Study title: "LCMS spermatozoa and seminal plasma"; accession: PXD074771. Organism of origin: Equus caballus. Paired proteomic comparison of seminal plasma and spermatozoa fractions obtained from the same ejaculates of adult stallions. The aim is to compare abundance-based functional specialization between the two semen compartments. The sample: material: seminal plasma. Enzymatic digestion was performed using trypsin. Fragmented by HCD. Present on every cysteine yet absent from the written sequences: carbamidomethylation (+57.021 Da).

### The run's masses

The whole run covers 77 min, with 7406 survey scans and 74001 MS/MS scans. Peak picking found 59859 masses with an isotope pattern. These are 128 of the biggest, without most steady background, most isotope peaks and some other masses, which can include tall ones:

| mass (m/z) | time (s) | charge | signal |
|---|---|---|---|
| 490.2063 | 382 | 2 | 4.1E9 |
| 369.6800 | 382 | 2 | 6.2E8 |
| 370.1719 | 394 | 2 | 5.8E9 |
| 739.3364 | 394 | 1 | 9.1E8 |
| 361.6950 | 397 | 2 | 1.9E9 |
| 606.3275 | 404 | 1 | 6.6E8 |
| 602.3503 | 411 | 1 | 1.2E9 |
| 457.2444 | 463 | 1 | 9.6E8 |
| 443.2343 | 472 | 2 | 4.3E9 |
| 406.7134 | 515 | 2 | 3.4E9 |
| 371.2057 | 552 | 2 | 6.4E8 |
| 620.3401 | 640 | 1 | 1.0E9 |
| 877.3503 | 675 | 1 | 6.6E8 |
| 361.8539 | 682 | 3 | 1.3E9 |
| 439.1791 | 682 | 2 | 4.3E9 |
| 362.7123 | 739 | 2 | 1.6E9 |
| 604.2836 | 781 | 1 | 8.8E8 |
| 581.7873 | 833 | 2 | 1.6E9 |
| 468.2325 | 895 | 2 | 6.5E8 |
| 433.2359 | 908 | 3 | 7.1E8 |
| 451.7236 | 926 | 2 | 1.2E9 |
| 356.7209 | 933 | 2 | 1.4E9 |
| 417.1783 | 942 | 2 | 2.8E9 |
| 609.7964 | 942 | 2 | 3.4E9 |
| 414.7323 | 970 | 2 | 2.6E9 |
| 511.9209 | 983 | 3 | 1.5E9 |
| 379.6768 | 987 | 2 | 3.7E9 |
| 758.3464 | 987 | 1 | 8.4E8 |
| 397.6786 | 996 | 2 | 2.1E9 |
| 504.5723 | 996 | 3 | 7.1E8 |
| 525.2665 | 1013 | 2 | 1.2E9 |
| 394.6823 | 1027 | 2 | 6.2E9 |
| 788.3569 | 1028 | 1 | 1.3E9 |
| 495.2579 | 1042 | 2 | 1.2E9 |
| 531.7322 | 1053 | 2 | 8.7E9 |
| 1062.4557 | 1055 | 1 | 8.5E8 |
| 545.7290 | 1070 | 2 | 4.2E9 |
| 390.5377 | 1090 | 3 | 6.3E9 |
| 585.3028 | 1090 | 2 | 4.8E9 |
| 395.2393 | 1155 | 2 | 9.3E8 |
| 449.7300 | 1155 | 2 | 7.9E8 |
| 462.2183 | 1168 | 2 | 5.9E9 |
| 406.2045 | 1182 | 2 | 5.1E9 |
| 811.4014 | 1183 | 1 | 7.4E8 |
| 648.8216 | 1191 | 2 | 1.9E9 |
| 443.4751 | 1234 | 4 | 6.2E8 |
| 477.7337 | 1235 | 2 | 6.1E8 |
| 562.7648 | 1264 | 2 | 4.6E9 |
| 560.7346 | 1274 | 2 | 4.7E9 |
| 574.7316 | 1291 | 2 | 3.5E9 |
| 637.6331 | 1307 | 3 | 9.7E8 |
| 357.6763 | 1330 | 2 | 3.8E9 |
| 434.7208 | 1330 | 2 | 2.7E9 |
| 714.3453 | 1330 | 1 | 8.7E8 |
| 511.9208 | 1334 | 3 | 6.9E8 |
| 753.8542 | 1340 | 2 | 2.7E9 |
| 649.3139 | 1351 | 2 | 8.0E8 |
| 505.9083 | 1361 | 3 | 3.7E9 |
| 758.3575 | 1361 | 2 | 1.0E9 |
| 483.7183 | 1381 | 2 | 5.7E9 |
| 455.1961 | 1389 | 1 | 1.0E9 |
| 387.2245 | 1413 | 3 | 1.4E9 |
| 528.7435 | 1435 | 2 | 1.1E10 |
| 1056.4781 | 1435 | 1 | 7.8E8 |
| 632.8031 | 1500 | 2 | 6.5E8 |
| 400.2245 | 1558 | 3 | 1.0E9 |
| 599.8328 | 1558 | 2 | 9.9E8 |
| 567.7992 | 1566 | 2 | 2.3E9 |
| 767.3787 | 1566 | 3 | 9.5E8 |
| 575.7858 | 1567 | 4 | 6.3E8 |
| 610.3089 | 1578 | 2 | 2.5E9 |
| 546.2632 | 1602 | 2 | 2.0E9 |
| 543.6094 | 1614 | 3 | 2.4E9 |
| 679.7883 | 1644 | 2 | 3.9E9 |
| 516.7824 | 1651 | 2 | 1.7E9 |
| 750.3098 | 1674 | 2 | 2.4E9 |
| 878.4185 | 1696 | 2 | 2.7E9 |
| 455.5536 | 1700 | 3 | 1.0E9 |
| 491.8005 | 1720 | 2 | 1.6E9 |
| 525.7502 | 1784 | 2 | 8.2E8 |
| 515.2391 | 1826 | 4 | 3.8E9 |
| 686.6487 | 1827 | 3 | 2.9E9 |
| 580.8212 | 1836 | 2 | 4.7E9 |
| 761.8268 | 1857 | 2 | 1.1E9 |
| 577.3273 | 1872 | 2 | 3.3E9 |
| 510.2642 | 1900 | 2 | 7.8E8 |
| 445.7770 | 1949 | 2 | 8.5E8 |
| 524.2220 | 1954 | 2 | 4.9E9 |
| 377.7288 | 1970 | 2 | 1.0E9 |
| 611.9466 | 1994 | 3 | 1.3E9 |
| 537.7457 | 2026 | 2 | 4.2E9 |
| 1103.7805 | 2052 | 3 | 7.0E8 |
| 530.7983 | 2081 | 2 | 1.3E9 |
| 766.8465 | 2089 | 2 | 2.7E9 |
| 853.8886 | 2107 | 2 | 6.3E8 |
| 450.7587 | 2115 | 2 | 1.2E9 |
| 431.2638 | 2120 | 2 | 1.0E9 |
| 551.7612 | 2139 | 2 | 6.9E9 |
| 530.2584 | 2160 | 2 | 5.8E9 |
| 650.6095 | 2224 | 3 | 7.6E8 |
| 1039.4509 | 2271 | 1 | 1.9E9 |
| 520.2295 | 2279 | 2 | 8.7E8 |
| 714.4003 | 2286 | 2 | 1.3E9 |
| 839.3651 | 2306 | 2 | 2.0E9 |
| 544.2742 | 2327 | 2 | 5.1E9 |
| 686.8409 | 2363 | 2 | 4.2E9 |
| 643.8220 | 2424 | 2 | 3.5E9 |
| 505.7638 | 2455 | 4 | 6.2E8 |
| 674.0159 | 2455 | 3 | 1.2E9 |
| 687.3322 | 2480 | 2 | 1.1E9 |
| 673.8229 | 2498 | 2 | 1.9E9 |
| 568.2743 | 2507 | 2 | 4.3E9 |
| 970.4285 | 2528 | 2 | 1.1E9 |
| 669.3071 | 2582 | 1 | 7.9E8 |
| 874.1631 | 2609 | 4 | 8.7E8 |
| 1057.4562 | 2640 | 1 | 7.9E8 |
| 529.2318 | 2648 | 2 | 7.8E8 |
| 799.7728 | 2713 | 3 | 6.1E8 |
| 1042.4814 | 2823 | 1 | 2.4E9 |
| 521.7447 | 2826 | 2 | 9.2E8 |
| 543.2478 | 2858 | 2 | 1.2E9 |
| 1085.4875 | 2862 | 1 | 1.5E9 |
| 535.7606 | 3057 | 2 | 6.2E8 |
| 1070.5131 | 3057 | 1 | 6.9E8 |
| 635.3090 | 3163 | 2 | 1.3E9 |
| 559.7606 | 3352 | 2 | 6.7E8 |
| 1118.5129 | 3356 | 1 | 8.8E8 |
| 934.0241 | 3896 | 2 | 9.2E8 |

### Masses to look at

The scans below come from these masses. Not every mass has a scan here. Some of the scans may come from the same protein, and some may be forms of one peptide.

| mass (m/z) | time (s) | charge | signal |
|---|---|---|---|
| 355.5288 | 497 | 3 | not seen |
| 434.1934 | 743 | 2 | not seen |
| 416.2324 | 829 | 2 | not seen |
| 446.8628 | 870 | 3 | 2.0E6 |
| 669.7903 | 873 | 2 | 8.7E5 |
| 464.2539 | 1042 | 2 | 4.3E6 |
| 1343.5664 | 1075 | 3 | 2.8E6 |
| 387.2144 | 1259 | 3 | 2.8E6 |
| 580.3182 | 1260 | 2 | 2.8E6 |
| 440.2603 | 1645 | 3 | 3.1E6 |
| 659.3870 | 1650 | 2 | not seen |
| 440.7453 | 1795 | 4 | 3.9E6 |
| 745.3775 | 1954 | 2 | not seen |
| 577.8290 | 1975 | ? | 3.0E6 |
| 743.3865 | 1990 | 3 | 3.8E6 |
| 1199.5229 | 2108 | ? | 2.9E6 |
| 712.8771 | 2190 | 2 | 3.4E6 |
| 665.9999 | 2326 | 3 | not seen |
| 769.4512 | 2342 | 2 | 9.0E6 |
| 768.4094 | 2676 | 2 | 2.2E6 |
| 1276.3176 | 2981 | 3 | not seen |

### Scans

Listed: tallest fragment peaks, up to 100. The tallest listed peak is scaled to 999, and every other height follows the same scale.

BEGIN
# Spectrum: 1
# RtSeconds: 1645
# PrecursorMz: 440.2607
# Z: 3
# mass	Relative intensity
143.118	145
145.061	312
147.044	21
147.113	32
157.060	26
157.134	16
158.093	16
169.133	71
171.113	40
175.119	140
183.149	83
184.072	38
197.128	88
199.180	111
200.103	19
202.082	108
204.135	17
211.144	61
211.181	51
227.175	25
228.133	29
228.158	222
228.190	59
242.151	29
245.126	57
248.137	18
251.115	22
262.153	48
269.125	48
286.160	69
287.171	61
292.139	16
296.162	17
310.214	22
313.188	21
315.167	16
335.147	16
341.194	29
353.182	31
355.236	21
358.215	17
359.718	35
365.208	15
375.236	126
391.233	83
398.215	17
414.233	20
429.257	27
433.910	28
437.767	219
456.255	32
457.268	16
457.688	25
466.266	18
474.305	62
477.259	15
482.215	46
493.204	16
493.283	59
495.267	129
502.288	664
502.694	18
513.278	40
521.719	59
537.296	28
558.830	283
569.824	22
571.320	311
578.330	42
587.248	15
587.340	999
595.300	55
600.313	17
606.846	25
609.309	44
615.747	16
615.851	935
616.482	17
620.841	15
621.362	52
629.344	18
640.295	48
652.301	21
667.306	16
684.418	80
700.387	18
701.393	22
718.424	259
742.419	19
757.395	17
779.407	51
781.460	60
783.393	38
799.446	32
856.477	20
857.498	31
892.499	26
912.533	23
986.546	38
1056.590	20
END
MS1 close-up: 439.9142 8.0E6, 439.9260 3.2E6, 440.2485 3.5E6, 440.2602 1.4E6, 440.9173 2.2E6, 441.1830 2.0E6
Matched peaks:
  495.267 y5
  199.180 a2
  609.309 y6
  147.113 y1
  341.194 y3
  892.499 y9
  227.175 b2
  355.236 b3
  248.137 y5++
  204.135 y2
  398.215 y4
ID: LLQALGLNPGHGK picked at isotope +1
Match confidence: 0.90
From: ADP-dependent glucokinase (ADPGK, F6W089)

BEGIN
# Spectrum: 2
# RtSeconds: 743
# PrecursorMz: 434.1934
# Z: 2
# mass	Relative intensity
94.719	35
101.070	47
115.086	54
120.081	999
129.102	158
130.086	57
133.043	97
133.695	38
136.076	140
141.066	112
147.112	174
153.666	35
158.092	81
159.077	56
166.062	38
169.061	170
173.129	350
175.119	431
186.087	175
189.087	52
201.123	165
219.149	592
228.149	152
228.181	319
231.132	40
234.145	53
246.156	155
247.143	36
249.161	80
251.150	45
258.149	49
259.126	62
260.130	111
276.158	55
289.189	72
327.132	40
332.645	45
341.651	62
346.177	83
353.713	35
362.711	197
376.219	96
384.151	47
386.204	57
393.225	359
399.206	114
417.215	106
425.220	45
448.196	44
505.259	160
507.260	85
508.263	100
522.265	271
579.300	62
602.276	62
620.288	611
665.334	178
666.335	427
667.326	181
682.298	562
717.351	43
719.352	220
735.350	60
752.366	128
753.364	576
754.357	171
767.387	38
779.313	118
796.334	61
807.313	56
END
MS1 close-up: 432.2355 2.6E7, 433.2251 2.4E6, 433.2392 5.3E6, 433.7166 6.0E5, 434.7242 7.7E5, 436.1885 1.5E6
Matched peaks:
  120.081 Imm-F
  682.298 y5
  175.119 y1
  393.225 y3
  522.265 y4
  186.087 b2
  169.061 b2-NH3
  246.156 y2
  779.313 y6-NH3
  133.043 Imm-C(cam)
  158.092 a2
  341.651 y5++
  796.334 y6
  332.645 y5-H2O++
ID: ANCEFAR
Match confidence: 0.99
From: Transcobalamin-2 (TCN2, A0A9L0TR27)

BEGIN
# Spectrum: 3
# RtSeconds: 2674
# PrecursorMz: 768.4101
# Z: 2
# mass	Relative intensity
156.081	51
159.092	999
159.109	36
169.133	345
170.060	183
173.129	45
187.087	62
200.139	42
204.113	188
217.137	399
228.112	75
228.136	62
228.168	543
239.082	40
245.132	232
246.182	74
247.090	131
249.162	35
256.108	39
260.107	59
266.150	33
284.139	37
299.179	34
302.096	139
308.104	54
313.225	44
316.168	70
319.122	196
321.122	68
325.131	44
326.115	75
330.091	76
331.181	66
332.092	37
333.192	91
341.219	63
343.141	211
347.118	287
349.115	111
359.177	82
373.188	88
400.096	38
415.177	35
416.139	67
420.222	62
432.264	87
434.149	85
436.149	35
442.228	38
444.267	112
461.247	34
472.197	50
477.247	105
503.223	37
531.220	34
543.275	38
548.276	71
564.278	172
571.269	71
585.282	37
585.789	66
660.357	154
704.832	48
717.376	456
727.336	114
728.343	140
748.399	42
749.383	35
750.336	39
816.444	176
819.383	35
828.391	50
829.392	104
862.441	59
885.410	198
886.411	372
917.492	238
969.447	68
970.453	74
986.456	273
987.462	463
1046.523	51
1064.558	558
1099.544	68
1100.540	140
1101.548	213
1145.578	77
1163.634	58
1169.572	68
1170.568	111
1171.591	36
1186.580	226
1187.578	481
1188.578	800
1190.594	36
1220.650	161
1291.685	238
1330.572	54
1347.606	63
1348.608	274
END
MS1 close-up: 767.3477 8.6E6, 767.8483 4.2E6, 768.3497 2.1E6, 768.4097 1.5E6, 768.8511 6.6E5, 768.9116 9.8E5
Matched peaks:
  159.092 Imm-W
  1064.558 y9
  717.376 y6
  217.137 a2
  1291.685 y12
  917.492 y8
  245.132 b2
  816.444 y7
  1220.650 y11
  660.357 y5
  373.188 b4
  432.264 y3
  359.177 int(MAGV)
  246.182 y2
  316.168 b3
  228.136 int(AGV)
  260.107 int(MAG)
  1163.634 y10
  415.177 int(PMW)
ID: LMAGVFTVGPMWVK
Match confidence: 0.99
From: Testis expressed 101 (TEX101, F7CM64)
Probably mixed in: WCSLTGTYSGSWK [z=2] - y2 333.192, b2 347.118, y3 420.222, b3 434.149, y4 477.247, y5 564.278, y6 727.336, y7 828.391, y8 885.410, y9 986.456, y10 1099.544, y11 1186.580

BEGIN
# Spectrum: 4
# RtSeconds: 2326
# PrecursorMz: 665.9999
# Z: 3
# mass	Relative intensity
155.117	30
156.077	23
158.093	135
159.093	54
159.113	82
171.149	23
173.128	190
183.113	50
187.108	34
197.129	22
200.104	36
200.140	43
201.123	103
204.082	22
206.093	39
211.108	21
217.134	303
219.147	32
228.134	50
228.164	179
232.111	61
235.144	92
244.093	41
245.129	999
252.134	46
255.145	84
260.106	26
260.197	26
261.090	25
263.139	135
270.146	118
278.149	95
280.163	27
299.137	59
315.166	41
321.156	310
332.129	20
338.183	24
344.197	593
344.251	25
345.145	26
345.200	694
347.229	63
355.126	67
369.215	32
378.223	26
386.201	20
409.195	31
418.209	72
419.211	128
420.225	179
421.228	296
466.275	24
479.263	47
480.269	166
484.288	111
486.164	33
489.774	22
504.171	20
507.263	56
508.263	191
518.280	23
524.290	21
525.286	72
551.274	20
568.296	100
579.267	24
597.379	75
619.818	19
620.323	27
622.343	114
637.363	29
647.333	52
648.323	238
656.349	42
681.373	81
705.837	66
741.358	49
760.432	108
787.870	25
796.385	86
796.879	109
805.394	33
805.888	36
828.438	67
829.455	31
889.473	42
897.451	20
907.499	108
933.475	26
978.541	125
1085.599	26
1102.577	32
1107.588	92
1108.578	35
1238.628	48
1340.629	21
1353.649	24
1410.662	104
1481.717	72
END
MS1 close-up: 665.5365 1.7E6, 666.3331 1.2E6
Matched peaks:
  173.128 a2
  978.541 y8
  270.146 b3-H2O
  484.288 y4
  796.879 y14-NH3++
  760.432 y6
  907.499 y7
  1410.662 y12
  201.123 b2
  1107.588 y9
  796.385 y14-H2O++
  597.379 y5
  1481.717 y13
  705.837 y12++
  347.229 y3
  183.113 b2-H2O
  741.358 y13++
  1238.628 y10
  244.093 int(AGD)
  315.166 int(SVQ)
  805.394 y14++
  369.215 b4-H2O
  620.323 y10++ isotope
  260.197 y2
  1353.649 y11
  466.275 y4-H2O
  338.183 int(LHS)
  489.774 y8++
  332.129 int(MEA)
  386.201 int(SVQA)
  619.818 y10++
ID: LSSVQAGDMEAFYLHSLK
Match confidence: 0.99
From: Transcobalamin-2 (TCN2, A0A9L0TR27)

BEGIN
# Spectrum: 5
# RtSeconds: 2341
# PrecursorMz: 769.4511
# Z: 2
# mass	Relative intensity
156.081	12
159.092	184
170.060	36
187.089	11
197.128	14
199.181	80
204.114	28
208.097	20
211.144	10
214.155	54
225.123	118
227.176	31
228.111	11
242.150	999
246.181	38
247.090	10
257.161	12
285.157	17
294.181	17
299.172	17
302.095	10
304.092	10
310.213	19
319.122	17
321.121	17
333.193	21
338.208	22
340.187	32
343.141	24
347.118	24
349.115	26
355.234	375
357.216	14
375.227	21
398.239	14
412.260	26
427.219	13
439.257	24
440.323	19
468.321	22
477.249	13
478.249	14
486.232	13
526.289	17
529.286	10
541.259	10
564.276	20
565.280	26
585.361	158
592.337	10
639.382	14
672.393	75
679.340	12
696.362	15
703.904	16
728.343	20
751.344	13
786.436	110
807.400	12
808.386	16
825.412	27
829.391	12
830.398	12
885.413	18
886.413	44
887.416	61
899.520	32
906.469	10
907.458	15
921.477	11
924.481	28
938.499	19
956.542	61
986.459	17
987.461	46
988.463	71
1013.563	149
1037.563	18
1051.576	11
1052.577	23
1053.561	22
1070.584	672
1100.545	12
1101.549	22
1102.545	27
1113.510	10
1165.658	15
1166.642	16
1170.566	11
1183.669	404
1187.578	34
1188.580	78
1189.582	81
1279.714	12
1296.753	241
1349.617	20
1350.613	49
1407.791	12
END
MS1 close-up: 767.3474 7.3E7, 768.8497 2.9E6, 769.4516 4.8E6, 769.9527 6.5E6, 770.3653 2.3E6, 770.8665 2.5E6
Matched peaks:
  242.150 b2
  1070.584 y11
  1183.669 y12
  355.234 b3
  1296.753 y13
  585.361 y5
  1013.563 y10
  225.123 b2-NH3
  786.436 y7
  199.181 int(II-CO)
  672.393 y6
  956.542 y9
  214.155 a2
  246.181 y2
  899.520 y8
  340.187 int(PLE)
  227.176 int(II)
  439.257 int(PLEV)
  1052.577 y11-H2O
  338.208 b3-NH3
  1053.561 y11-NH3
  468.321 b4
  375.227 y3
  440.323 a4
  285.157 int(GIN)
  703.904 y14-H2O++
  1166.642 y12-NH3
  1165.658 y12-H2O
  639.382 b7
  357.216 y3-H2O
  427.219 int(SPLE)
  1407.791 y14-NH3
  592.337 y12++
  211.144 int(PL)
ID: LQIIGGGINSPLEVK
Match confidence: 0.99
From: Testis expressed 101 (TEX101, F7CM64)

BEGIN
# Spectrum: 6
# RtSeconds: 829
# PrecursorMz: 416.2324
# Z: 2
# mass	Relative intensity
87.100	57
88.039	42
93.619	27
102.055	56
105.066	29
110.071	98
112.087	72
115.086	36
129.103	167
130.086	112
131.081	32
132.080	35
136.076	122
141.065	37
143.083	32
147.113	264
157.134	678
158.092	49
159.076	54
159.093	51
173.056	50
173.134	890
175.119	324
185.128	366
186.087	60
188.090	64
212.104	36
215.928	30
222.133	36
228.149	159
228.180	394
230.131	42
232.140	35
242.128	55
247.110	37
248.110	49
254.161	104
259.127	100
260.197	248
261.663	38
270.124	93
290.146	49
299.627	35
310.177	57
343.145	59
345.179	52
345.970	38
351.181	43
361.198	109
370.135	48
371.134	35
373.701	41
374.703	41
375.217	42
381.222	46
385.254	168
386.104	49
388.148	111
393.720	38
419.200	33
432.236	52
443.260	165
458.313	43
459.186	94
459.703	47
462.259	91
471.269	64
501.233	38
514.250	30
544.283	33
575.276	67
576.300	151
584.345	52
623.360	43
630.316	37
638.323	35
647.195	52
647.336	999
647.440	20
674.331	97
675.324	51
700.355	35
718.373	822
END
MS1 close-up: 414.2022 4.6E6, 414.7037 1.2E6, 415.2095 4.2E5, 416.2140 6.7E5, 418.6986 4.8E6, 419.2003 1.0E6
Matched peaks:
  647.336 y6
  718.373 y7
  157.134 a2
  185.128 b2
  147.113 y1
  260.197 y2
  129.103 y1-H2O
  576.300 y5
  130.086 y1-NH3
  388.148 int(ANSD)
  462.259 y4
  186.087 int(AN)
  158.092 int(AN-CO)
  88.039 Imm-D
  630.316 y6-NH3
  115.086 int(AA-CO)
  143.083 int(AA)
ID: LAANSDLK
Match confidence: 0.99
From: ADP-dependent glucokinase (ADPGK, F6W089)

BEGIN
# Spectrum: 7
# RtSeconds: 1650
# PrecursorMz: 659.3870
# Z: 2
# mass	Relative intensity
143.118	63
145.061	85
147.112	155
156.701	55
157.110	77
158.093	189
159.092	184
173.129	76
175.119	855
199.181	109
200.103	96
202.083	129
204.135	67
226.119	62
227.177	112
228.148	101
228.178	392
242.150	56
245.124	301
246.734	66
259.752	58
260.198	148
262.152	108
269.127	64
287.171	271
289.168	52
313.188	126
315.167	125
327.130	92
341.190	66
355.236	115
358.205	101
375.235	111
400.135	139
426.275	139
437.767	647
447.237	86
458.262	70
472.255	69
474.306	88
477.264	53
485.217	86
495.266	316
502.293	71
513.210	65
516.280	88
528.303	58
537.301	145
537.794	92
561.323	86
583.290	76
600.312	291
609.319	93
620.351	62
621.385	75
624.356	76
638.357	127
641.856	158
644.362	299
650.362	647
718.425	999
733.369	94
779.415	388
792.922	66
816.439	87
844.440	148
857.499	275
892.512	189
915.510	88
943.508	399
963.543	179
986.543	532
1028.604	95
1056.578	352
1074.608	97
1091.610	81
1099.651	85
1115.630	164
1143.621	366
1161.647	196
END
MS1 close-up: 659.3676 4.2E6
Matched peaks:
  779.415 y8
  495.266 y5
  892.512 y9
  963.543 y10
  147.112 y1
  426.275 b4
  355.236 b3
  227.177 b2
  199.181 a2
  609.319 y6
  537.794 y11-NH3++
  1091.610 y11
  204.135 y2
  341.190 y3
ID: LLQALGLNPGHGK
Match confidence: 0.99
From: ADP-dependent glucokinase (ADPGK, F6W089)
Probably mixed in: SGGIERPFVLSR [z=2] - b2 145.061, y1 175.119, b3 202.083, y2 262.152, b4 315.167, y3 375.235, y4 474.306, b6 600.312, y6 718.425, b8 844.440, b9 943.508, b11 1143.621

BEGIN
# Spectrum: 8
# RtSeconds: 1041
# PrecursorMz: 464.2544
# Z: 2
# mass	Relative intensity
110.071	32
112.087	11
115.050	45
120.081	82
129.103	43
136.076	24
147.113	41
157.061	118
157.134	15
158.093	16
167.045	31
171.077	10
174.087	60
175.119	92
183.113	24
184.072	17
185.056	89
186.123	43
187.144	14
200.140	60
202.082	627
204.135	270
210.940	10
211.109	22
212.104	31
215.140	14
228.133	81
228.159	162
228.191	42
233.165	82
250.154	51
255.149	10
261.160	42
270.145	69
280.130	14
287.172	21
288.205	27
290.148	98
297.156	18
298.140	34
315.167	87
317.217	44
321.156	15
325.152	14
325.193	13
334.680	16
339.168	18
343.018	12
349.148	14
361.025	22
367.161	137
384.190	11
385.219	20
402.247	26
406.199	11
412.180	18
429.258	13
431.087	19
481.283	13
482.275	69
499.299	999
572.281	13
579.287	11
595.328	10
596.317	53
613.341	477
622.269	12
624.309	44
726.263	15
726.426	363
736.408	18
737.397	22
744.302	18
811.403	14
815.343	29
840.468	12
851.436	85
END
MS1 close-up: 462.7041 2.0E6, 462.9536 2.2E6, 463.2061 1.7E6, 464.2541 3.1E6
Matched peaks:
  499.299 y4
  202.082 b2
  613.341 y5
  726.426 y6
  175.119 y1
  185.056 b2-NH3
  315.167 b3
  228.133 int(NL)
  482.275 y4-NH3
  174.087 a2
  200.140 int(NL-CO)
  596.317 y5-NH3
  250.154 y4++
  298.140 b3-NH3
  212.104 int(NP)
  288.205 y2
  402.247 y3
  287.172 a3
  385.219 y3-NH3
  412.180 b4-NH3
  297.156 b3-H2O
  184.072 b2-H2O
  158.093 y1-NH3
  840.468 y7
  112.087 Imm-R-NH3
ID: SNLNPNLR
Match confidence: 0.99
From: Transcobalamin-2 (TCN2, A0A9L0TR27)

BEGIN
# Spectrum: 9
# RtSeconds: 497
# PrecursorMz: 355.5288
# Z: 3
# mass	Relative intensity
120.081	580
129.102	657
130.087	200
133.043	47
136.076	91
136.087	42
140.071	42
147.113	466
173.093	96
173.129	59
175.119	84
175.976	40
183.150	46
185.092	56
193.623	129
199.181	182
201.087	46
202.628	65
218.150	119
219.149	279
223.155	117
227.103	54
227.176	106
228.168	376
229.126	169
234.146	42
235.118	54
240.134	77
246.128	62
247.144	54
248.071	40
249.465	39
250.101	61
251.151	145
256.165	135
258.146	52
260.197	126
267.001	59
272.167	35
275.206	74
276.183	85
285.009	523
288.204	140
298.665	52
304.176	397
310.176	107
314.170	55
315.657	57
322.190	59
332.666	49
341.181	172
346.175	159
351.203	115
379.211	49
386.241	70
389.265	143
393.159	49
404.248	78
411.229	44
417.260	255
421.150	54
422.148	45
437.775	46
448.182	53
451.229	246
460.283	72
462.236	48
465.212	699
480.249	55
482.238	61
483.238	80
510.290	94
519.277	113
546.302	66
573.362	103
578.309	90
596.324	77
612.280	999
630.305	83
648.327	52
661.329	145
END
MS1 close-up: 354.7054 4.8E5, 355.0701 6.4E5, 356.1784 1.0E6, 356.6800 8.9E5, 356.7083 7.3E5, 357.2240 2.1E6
Matched peaks:
  129.102 y1-H2O
  120.081 Imm-F
  147.113 y1
  304.176 b2
  417.260 b3
  130.087 y1-NH3
  661.329 b5
  389.265 a3
  193.623 y3-H2O++
  519.277 y4
  276.183 a2
  630.305 y5-H2O
  404.248 y3
  275.206 y2
  386.241 y3-H2O
  546.302 b4
  202.628 y3++
  315.657 y5-H2O++
ID: RFLEDEKK
Match confidence: 0.99
From: Transcobalamin-2 (TCN2, A0A9L0TR27)

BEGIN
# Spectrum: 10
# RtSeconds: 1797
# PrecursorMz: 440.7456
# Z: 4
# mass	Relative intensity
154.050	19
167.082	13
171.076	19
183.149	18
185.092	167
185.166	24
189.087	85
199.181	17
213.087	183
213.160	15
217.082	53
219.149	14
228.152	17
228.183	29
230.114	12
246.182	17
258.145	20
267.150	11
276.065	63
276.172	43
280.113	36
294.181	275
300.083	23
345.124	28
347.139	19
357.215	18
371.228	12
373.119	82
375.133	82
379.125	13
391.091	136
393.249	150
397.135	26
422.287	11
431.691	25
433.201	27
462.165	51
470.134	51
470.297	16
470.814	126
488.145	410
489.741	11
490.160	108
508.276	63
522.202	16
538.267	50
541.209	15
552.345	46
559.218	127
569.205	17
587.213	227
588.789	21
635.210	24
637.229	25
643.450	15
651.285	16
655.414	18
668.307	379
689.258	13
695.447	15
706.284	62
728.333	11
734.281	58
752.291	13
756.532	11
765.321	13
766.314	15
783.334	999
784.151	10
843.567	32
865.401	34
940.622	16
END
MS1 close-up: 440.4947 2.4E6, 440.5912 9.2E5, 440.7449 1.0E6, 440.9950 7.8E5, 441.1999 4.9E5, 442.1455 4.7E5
Matched peaks:
  538.267 y8++
  865.401 y6
  433.201 y6++
  185.166 a2
  588.789 y9++
  258.145 y2-H2O
  357.215 b4
  470.297 b5
  213.160 b2
  489.741 y7++
  728.333 y5
ID: IVSGIITPIHEHWEK picked at isotope +1
Match confidence: 0.90
From: Proteasome inhibitor PI31 subunit (PSMF1, F6YY33)

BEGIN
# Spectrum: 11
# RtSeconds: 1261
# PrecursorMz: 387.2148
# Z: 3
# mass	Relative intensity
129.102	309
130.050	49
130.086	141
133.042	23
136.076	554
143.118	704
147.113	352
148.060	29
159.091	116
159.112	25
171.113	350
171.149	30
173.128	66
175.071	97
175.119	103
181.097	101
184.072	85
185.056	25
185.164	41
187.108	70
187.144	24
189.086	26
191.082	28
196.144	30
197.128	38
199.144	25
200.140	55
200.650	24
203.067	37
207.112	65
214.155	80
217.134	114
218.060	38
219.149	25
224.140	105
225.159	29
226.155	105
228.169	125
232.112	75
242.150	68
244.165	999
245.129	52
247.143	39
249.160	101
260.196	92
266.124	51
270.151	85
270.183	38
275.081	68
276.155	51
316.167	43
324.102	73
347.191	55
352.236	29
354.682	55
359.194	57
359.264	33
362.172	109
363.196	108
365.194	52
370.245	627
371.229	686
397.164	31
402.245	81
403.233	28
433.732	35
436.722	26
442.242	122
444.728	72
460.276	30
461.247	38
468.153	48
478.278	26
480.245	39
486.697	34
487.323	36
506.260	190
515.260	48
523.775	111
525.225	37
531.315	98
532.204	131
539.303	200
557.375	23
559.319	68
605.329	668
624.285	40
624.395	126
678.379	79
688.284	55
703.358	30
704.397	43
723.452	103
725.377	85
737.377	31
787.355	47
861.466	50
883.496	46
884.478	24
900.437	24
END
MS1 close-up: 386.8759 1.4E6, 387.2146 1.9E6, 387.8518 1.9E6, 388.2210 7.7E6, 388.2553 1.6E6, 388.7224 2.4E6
Matched peaks:
  244.165 y4++
  136.076 Imm-Y
  147.113 y1
  129.102 y1-H2O
  130.086 y1-NH3
  442.242 y7++
  523.775 y8++
  723.452 y6
  249.160 a2
  260.196 y2
  365.194 int(VHQ)
  515.260 y8-NH3++
  525.225 int(CVHQ)
  487.323 y4
  433.732 y7-NH3++
  359.264 y3
  397.164 int(CVH)
  478.278 int(HQVL)
  900.437 b7
  133.042 Imm-C(cam)
ID: LYCVHQVLK
Match confidence: 0.99
From: Annexin (ANXA5, A0A3Q2I5B6)

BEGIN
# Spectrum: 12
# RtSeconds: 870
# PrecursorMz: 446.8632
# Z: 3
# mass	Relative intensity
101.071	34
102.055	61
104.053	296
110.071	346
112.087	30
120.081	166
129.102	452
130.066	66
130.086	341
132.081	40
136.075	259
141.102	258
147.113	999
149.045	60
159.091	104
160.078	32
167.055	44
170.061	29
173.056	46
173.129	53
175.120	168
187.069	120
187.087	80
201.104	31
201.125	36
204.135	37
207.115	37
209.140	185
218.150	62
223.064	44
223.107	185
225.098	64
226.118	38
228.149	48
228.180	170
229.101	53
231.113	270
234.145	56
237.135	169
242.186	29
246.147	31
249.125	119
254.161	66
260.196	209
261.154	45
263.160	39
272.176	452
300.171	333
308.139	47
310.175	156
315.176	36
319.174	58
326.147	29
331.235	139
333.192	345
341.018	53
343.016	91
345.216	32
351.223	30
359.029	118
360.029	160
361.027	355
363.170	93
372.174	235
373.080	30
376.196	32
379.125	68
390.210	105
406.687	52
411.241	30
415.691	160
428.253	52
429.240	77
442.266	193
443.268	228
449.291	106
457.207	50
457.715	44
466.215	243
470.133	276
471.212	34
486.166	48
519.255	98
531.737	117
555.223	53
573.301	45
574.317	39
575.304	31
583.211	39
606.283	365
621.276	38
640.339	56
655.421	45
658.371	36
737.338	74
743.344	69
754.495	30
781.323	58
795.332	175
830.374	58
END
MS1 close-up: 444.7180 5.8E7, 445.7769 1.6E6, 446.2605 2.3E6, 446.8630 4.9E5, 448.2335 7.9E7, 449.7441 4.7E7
Matched peaks:
  606.283 y6
  110.071 Imm-H
  104.053 Imm-M
  466.215 y9++
  372.174 y7++
  175.120 y1
  120.081 Imm-F
  415.691 y8++
  249.125 a2
  531.737 y10++
  390.210 y4
  519.255 y5
  363.170 y7-H2O++
  743.344 y7
  102.055 a1
  319.174 y3
  830.374 y8
  406.687 y8-H2O++
  457.207 y9-H2O++
  112.087 Imm-R-NH3
  326.147 int(TSH)
ID: EFMTSHSEAGSR
Match confidence: 0.99
From: ADP-dependent glucokinase (ADPGK, F6W089)

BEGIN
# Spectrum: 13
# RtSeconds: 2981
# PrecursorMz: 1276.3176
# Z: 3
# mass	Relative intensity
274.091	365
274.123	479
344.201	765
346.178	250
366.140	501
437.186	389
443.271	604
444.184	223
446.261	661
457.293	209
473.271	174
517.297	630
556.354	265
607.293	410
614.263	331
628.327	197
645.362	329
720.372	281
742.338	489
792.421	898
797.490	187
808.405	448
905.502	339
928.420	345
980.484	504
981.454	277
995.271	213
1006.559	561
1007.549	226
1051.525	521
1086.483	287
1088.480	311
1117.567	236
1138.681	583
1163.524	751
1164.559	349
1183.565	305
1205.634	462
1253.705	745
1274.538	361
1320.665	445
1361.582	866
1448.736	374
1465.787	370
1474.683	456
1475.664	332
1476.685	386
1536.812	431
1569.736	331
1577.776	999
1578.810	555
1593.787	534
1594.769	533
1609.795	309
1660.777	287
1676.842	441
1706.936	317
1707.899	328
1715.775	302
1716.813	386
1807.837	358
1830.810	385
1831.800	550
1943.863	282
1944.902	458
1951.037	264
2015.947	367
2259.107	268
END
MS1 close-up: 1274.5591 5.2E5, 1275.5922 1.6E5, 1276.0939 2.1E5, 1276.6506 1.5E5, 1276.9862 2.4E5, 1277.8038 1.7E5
Matched peaks:
  1577.776 y14
  792.421 y7
  344.201 b3
  1253.705 b11
  446.261 y4
  517.297 y5
  443.271 b4
  1138.681 b10
  1006.559 y9
  1051.525 y19-H2O++
  1205.634 y11
  1320.665 y12
  1676.842 y15
  1536.812 b14
  1448.736 y13
  1465.787 b13
  905.502 y8
  645.362 y6
  1706.936 b16
  556.354 b5
  1117.567 y10-NH3
  628.327 y6-NH3
  797.490 b7
ID: MLVVLLQANRDPDAGIDEAQVEQDAQTLFQAGELK picked at isotope +1
Match confidence: 0.99
From: Annexin (ANXA5, A0A3Q2I5B6)

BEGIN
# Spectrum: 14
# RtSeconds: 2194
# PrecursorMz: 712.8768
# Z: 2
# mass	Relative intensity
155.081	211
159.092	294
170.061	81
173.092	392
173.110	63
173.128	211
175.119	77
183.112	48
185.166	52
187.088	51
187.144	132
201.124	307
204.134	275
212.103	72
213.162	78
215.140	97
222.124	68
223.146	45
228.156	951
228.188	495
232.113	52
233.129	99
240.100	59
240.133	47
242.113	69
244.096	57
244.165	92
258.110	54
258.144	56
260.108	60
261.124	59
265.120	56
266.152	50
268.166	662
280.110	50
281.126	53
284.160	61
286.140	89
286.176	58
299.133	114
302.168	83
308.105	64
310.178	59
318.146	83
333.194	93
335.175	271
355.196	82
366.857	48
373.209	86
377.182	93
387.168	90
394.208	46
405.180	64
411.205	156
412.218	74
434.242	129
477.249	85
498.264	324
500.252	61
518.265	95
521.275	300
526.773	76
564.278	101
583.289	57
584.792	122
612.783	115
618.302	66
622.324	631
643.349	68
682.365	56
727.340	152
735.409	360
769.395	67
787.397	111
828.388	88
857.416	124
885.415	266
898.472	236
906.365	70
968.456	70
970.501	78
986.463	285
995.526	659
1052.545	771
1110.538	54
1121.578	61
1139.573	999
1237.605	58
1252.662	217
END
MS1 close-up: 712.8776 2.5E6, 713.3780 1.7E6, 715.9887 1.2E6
Matched peaks:
  1139.573 y11
  1052.545 y10
  268.166 b3-H2O
  995.526 y9
  622.324 y6
  173.092 b2
  735.409 y7
  498.264 y9++
  201.124 int(LS)
  521.275 y5
  204.134 y2
  335.175 y3
  898.472 y8
  1252.662 y12
  173.128 int(LS-CO)
  155.081 b2-H2O
  187.144 int(TL-CO)
  434.242 y4
  233.129 int(PY-CO)
  215.140 int(TL)
  518.265 y10-NH3++
  373.209 b4
  318.146 y3-NH3
  355.196 b4-H2O
  526.773 y10++
  412.218 b5-H2O
  242.113 int(SGP)
  405.180 int(SGPY)
  261.124 int(PY)
  286.176 b3
  258.144 int(LSG)
  183.112 int(LS-H2O)
  240.133 int(LSG-H2O)
ID: ATLSGPYLTSVMGK
Match confidence: 0.99
From: Transcobalamin-2 (TCN2, A0A9L0TR27)

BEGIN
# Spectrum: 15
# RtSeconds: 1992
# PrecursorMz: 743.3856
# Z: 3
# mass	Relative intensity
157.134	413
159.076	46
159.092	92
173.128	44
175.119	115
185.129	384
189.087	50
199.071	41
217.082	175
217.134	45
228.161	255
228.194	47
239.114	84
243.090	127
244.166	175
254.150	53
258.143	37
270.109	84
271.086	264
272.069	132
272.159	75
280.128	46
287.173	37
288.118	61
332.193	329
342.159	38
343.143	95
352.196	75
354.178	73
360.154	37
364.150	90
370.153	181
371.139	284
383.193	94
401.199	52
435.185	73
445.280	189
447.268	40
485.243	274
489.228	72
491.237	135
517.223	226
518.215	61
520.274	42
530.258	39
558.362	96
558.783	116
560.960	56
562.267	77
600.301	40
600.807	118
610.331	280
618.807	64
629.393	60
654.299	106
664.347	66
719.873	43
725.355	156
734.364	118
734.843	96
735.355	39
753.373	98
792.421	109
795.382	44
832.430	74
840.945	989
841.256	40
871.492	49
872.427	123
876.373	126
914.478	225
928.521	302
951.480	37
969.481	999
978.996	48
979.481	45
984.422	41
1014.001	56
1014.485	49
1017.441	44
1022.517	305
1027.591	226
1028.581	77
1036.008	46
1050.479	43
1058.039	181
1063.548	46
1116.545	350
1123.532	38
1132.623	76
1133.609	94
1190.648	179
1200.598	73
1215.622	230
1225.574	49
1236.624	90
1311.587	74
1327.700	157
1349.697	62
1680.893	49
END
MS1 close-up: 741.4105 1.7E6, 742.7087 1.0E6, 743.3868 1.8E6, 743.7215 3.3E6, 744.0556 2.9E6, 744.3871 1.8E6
Matched peaks:
  840.945 y17++
  157.134 a2
  185.129 b2
  332.193 y3
  1022.517 y20++
  928.521 y10
  1027.591 y11
  914.478 y18++
  445.280 y4
  1058.039 y21++
  1190.648 y12
  244.166 a3
  1327.700 y13
  491.237 int(PGAQH)
  792.421 y16++
  654.299 int(PGAQHY)
  558.362 y5
  383.193 b4-H2O
  364.150 int(SEF)
  270.109 int(ASE-H2O)
  272.159 b3
  832.430 y17-NH3++
  354.178 int(PGAQ)
  435.185 int(ASEF)
  664.347 y13++
  288.118 int(ASE)
  629.393 y6
  1014.001 y20-NH3++
  254.150 b3-H2O
  401.199 b4
  871.492 y9
  1680.893 y17
  978.996 y19++
  719.873 y14-NH3++
  530.258 b5-H2O
  258.143 y2-NH3
ID: IASEFPGAQHYVGGNAALIGQK
Match confidence: 0.99
From: ADP-dependent glucokinase (ADPGK, F6W089)

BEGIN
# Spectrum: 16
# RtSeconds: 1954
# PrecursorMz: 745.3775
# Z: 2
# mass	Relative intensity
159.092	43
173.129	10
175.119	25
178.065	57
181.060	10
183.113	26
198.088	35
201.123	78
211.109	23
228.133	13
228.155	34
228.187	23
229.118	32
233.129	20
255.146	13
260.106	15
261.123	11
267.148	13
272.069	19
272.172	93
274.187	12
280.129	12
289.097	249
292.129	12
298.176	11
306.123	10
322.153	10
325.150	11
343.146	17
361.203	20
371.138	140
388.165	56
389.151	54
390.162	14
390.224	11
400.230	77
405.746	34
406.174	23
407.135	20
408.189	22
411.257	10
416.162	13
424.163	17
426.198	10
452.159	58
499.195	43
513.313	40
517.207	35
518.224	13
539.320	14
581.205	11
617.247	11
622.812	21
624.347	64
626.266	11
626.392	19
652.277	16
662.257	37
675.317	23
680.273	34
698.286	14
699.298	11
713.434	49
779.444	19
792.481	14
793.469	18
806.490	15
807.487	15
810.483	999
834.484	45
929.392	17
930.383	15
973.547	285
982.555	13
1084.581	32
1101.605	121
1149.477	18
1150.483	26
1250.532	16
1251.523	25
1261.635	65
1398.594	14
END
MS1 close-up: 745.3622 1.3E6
Matched peaks:
  810.483 y7
  973.547 y8
  289.097 int(CQ)
  371.138 b3-H2O
  1101.605 y9
  272.172 y2
  201.123 a2
  400.230 y3
  1261.635 y10
  452.159 int(CQY)
  388.165 int(VCQ)
  389.151 b3
  713.434 y6
  499.195 b4-H2O
  513.313 y4
  662.257 b5-H2O
  517.207 b4
  405.746 y7++
  680.273 b5
  229.118 b2
  1084.581 y9-NH3
  175.119 y1
  211.109 b2-H2O
  622.812 y10-NH3++
  233.129 int(YP-CO)
  626.392 y5
  652.277 a5
  260.106 int(VC)
  792.481 y7-H2O
  539.320 int(PSLIQ)
  255.146 y2-NH3
  292.129 int(QY)
  298.176 int(PSL)
  261.123 int(YP)
ID: EVCQYPSLIQPR
Match confidence: 0.99
From: Testis expressed 101 (TEX101, F7CM64)

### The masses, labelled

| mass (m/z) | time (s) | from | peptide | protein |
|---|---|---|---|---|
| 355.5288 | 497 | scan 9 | RFLEDEKK | TCN2 |
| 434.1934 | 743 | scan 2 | ANCEFAR | TCN2 |
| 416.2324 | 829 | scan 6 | LAANSDLK | ADPGK |
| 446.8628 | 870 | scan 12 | EFMTSHSEAGSR | ADPGK |
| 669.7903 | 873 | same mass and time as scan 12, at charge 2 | EFMTSHSEAGSR | ADPGK |
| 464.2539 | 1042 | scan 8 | SNLNPNLR | TCN2 |
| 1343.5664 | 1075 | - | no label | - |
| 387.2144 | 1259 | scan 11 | LYCVHQVLK | ANXA5 |
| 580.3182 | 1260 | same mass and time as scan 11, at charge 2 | LYCVHQVLK | ANXA5 |
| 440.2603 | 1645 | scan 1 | LLQALGLNPGHGK picked at isotope +1 | ADPGK |
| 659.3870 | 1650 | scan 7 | LLQALGLNPGHGK | ADPGK |
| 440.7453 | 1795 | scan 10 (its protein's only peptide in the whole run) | IVSGIITPIHEHWEK picked at isotope +1 | PSMF1 (rests on one peptide) |
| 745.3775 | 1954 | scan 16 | EVCQYPSLIQPR | TEX101 |
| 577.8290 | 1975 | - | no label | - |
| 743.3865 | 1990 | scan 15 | IASEFPGAQHYVGGNAALIGQK | ADPGK |
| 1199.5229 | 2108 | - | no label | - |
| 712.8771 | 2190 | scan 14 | ATLSGPYLTSVMGK | TCN2 |
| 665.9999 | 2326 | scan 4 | LSSVQAGDMEAFYLHSLK | TCN2 |
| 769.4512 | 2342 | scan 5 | LQIIGGGINSPLEVK | TEX101 |
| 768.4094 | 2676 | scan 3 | LMAGVFTVGPMWVK | TEX101 |
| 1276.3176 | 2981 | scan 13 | MLVVLLQANRDPDAGIDEAQVEQDAQTLFQAGELK picked at isotope +1 | ANXA5 |

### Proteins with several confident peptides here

- Scans 1, 6, 7, 12 and 15: 4 peptides of ADP-dependent glucokinase (ADPGK, F6W089). These scans cover residues 92-104, 145-174 and 432-443 of its 497 residues.
- Scans 2, 4, 8, 9 and 14: 5 peptides of Transcobalamin-2 (TCN2, A0A9L0TR27). These scans cover residues 270-287, 321-327, 340-347, 419-426 and 586-599 of its 639 residues.
- Scans 3, 5 and 16: 3 peptides of Testis expressed 101 (TEX101, F7CM64). These scans cover residues 169-183 and 193-218 of its 249 residues.
- Scans 11 and 13: 2 peptides of Annexin (ANXA5, A0A3Q2I5B6). These scans cover residues 27-35 and 181-215 of its 350 residues.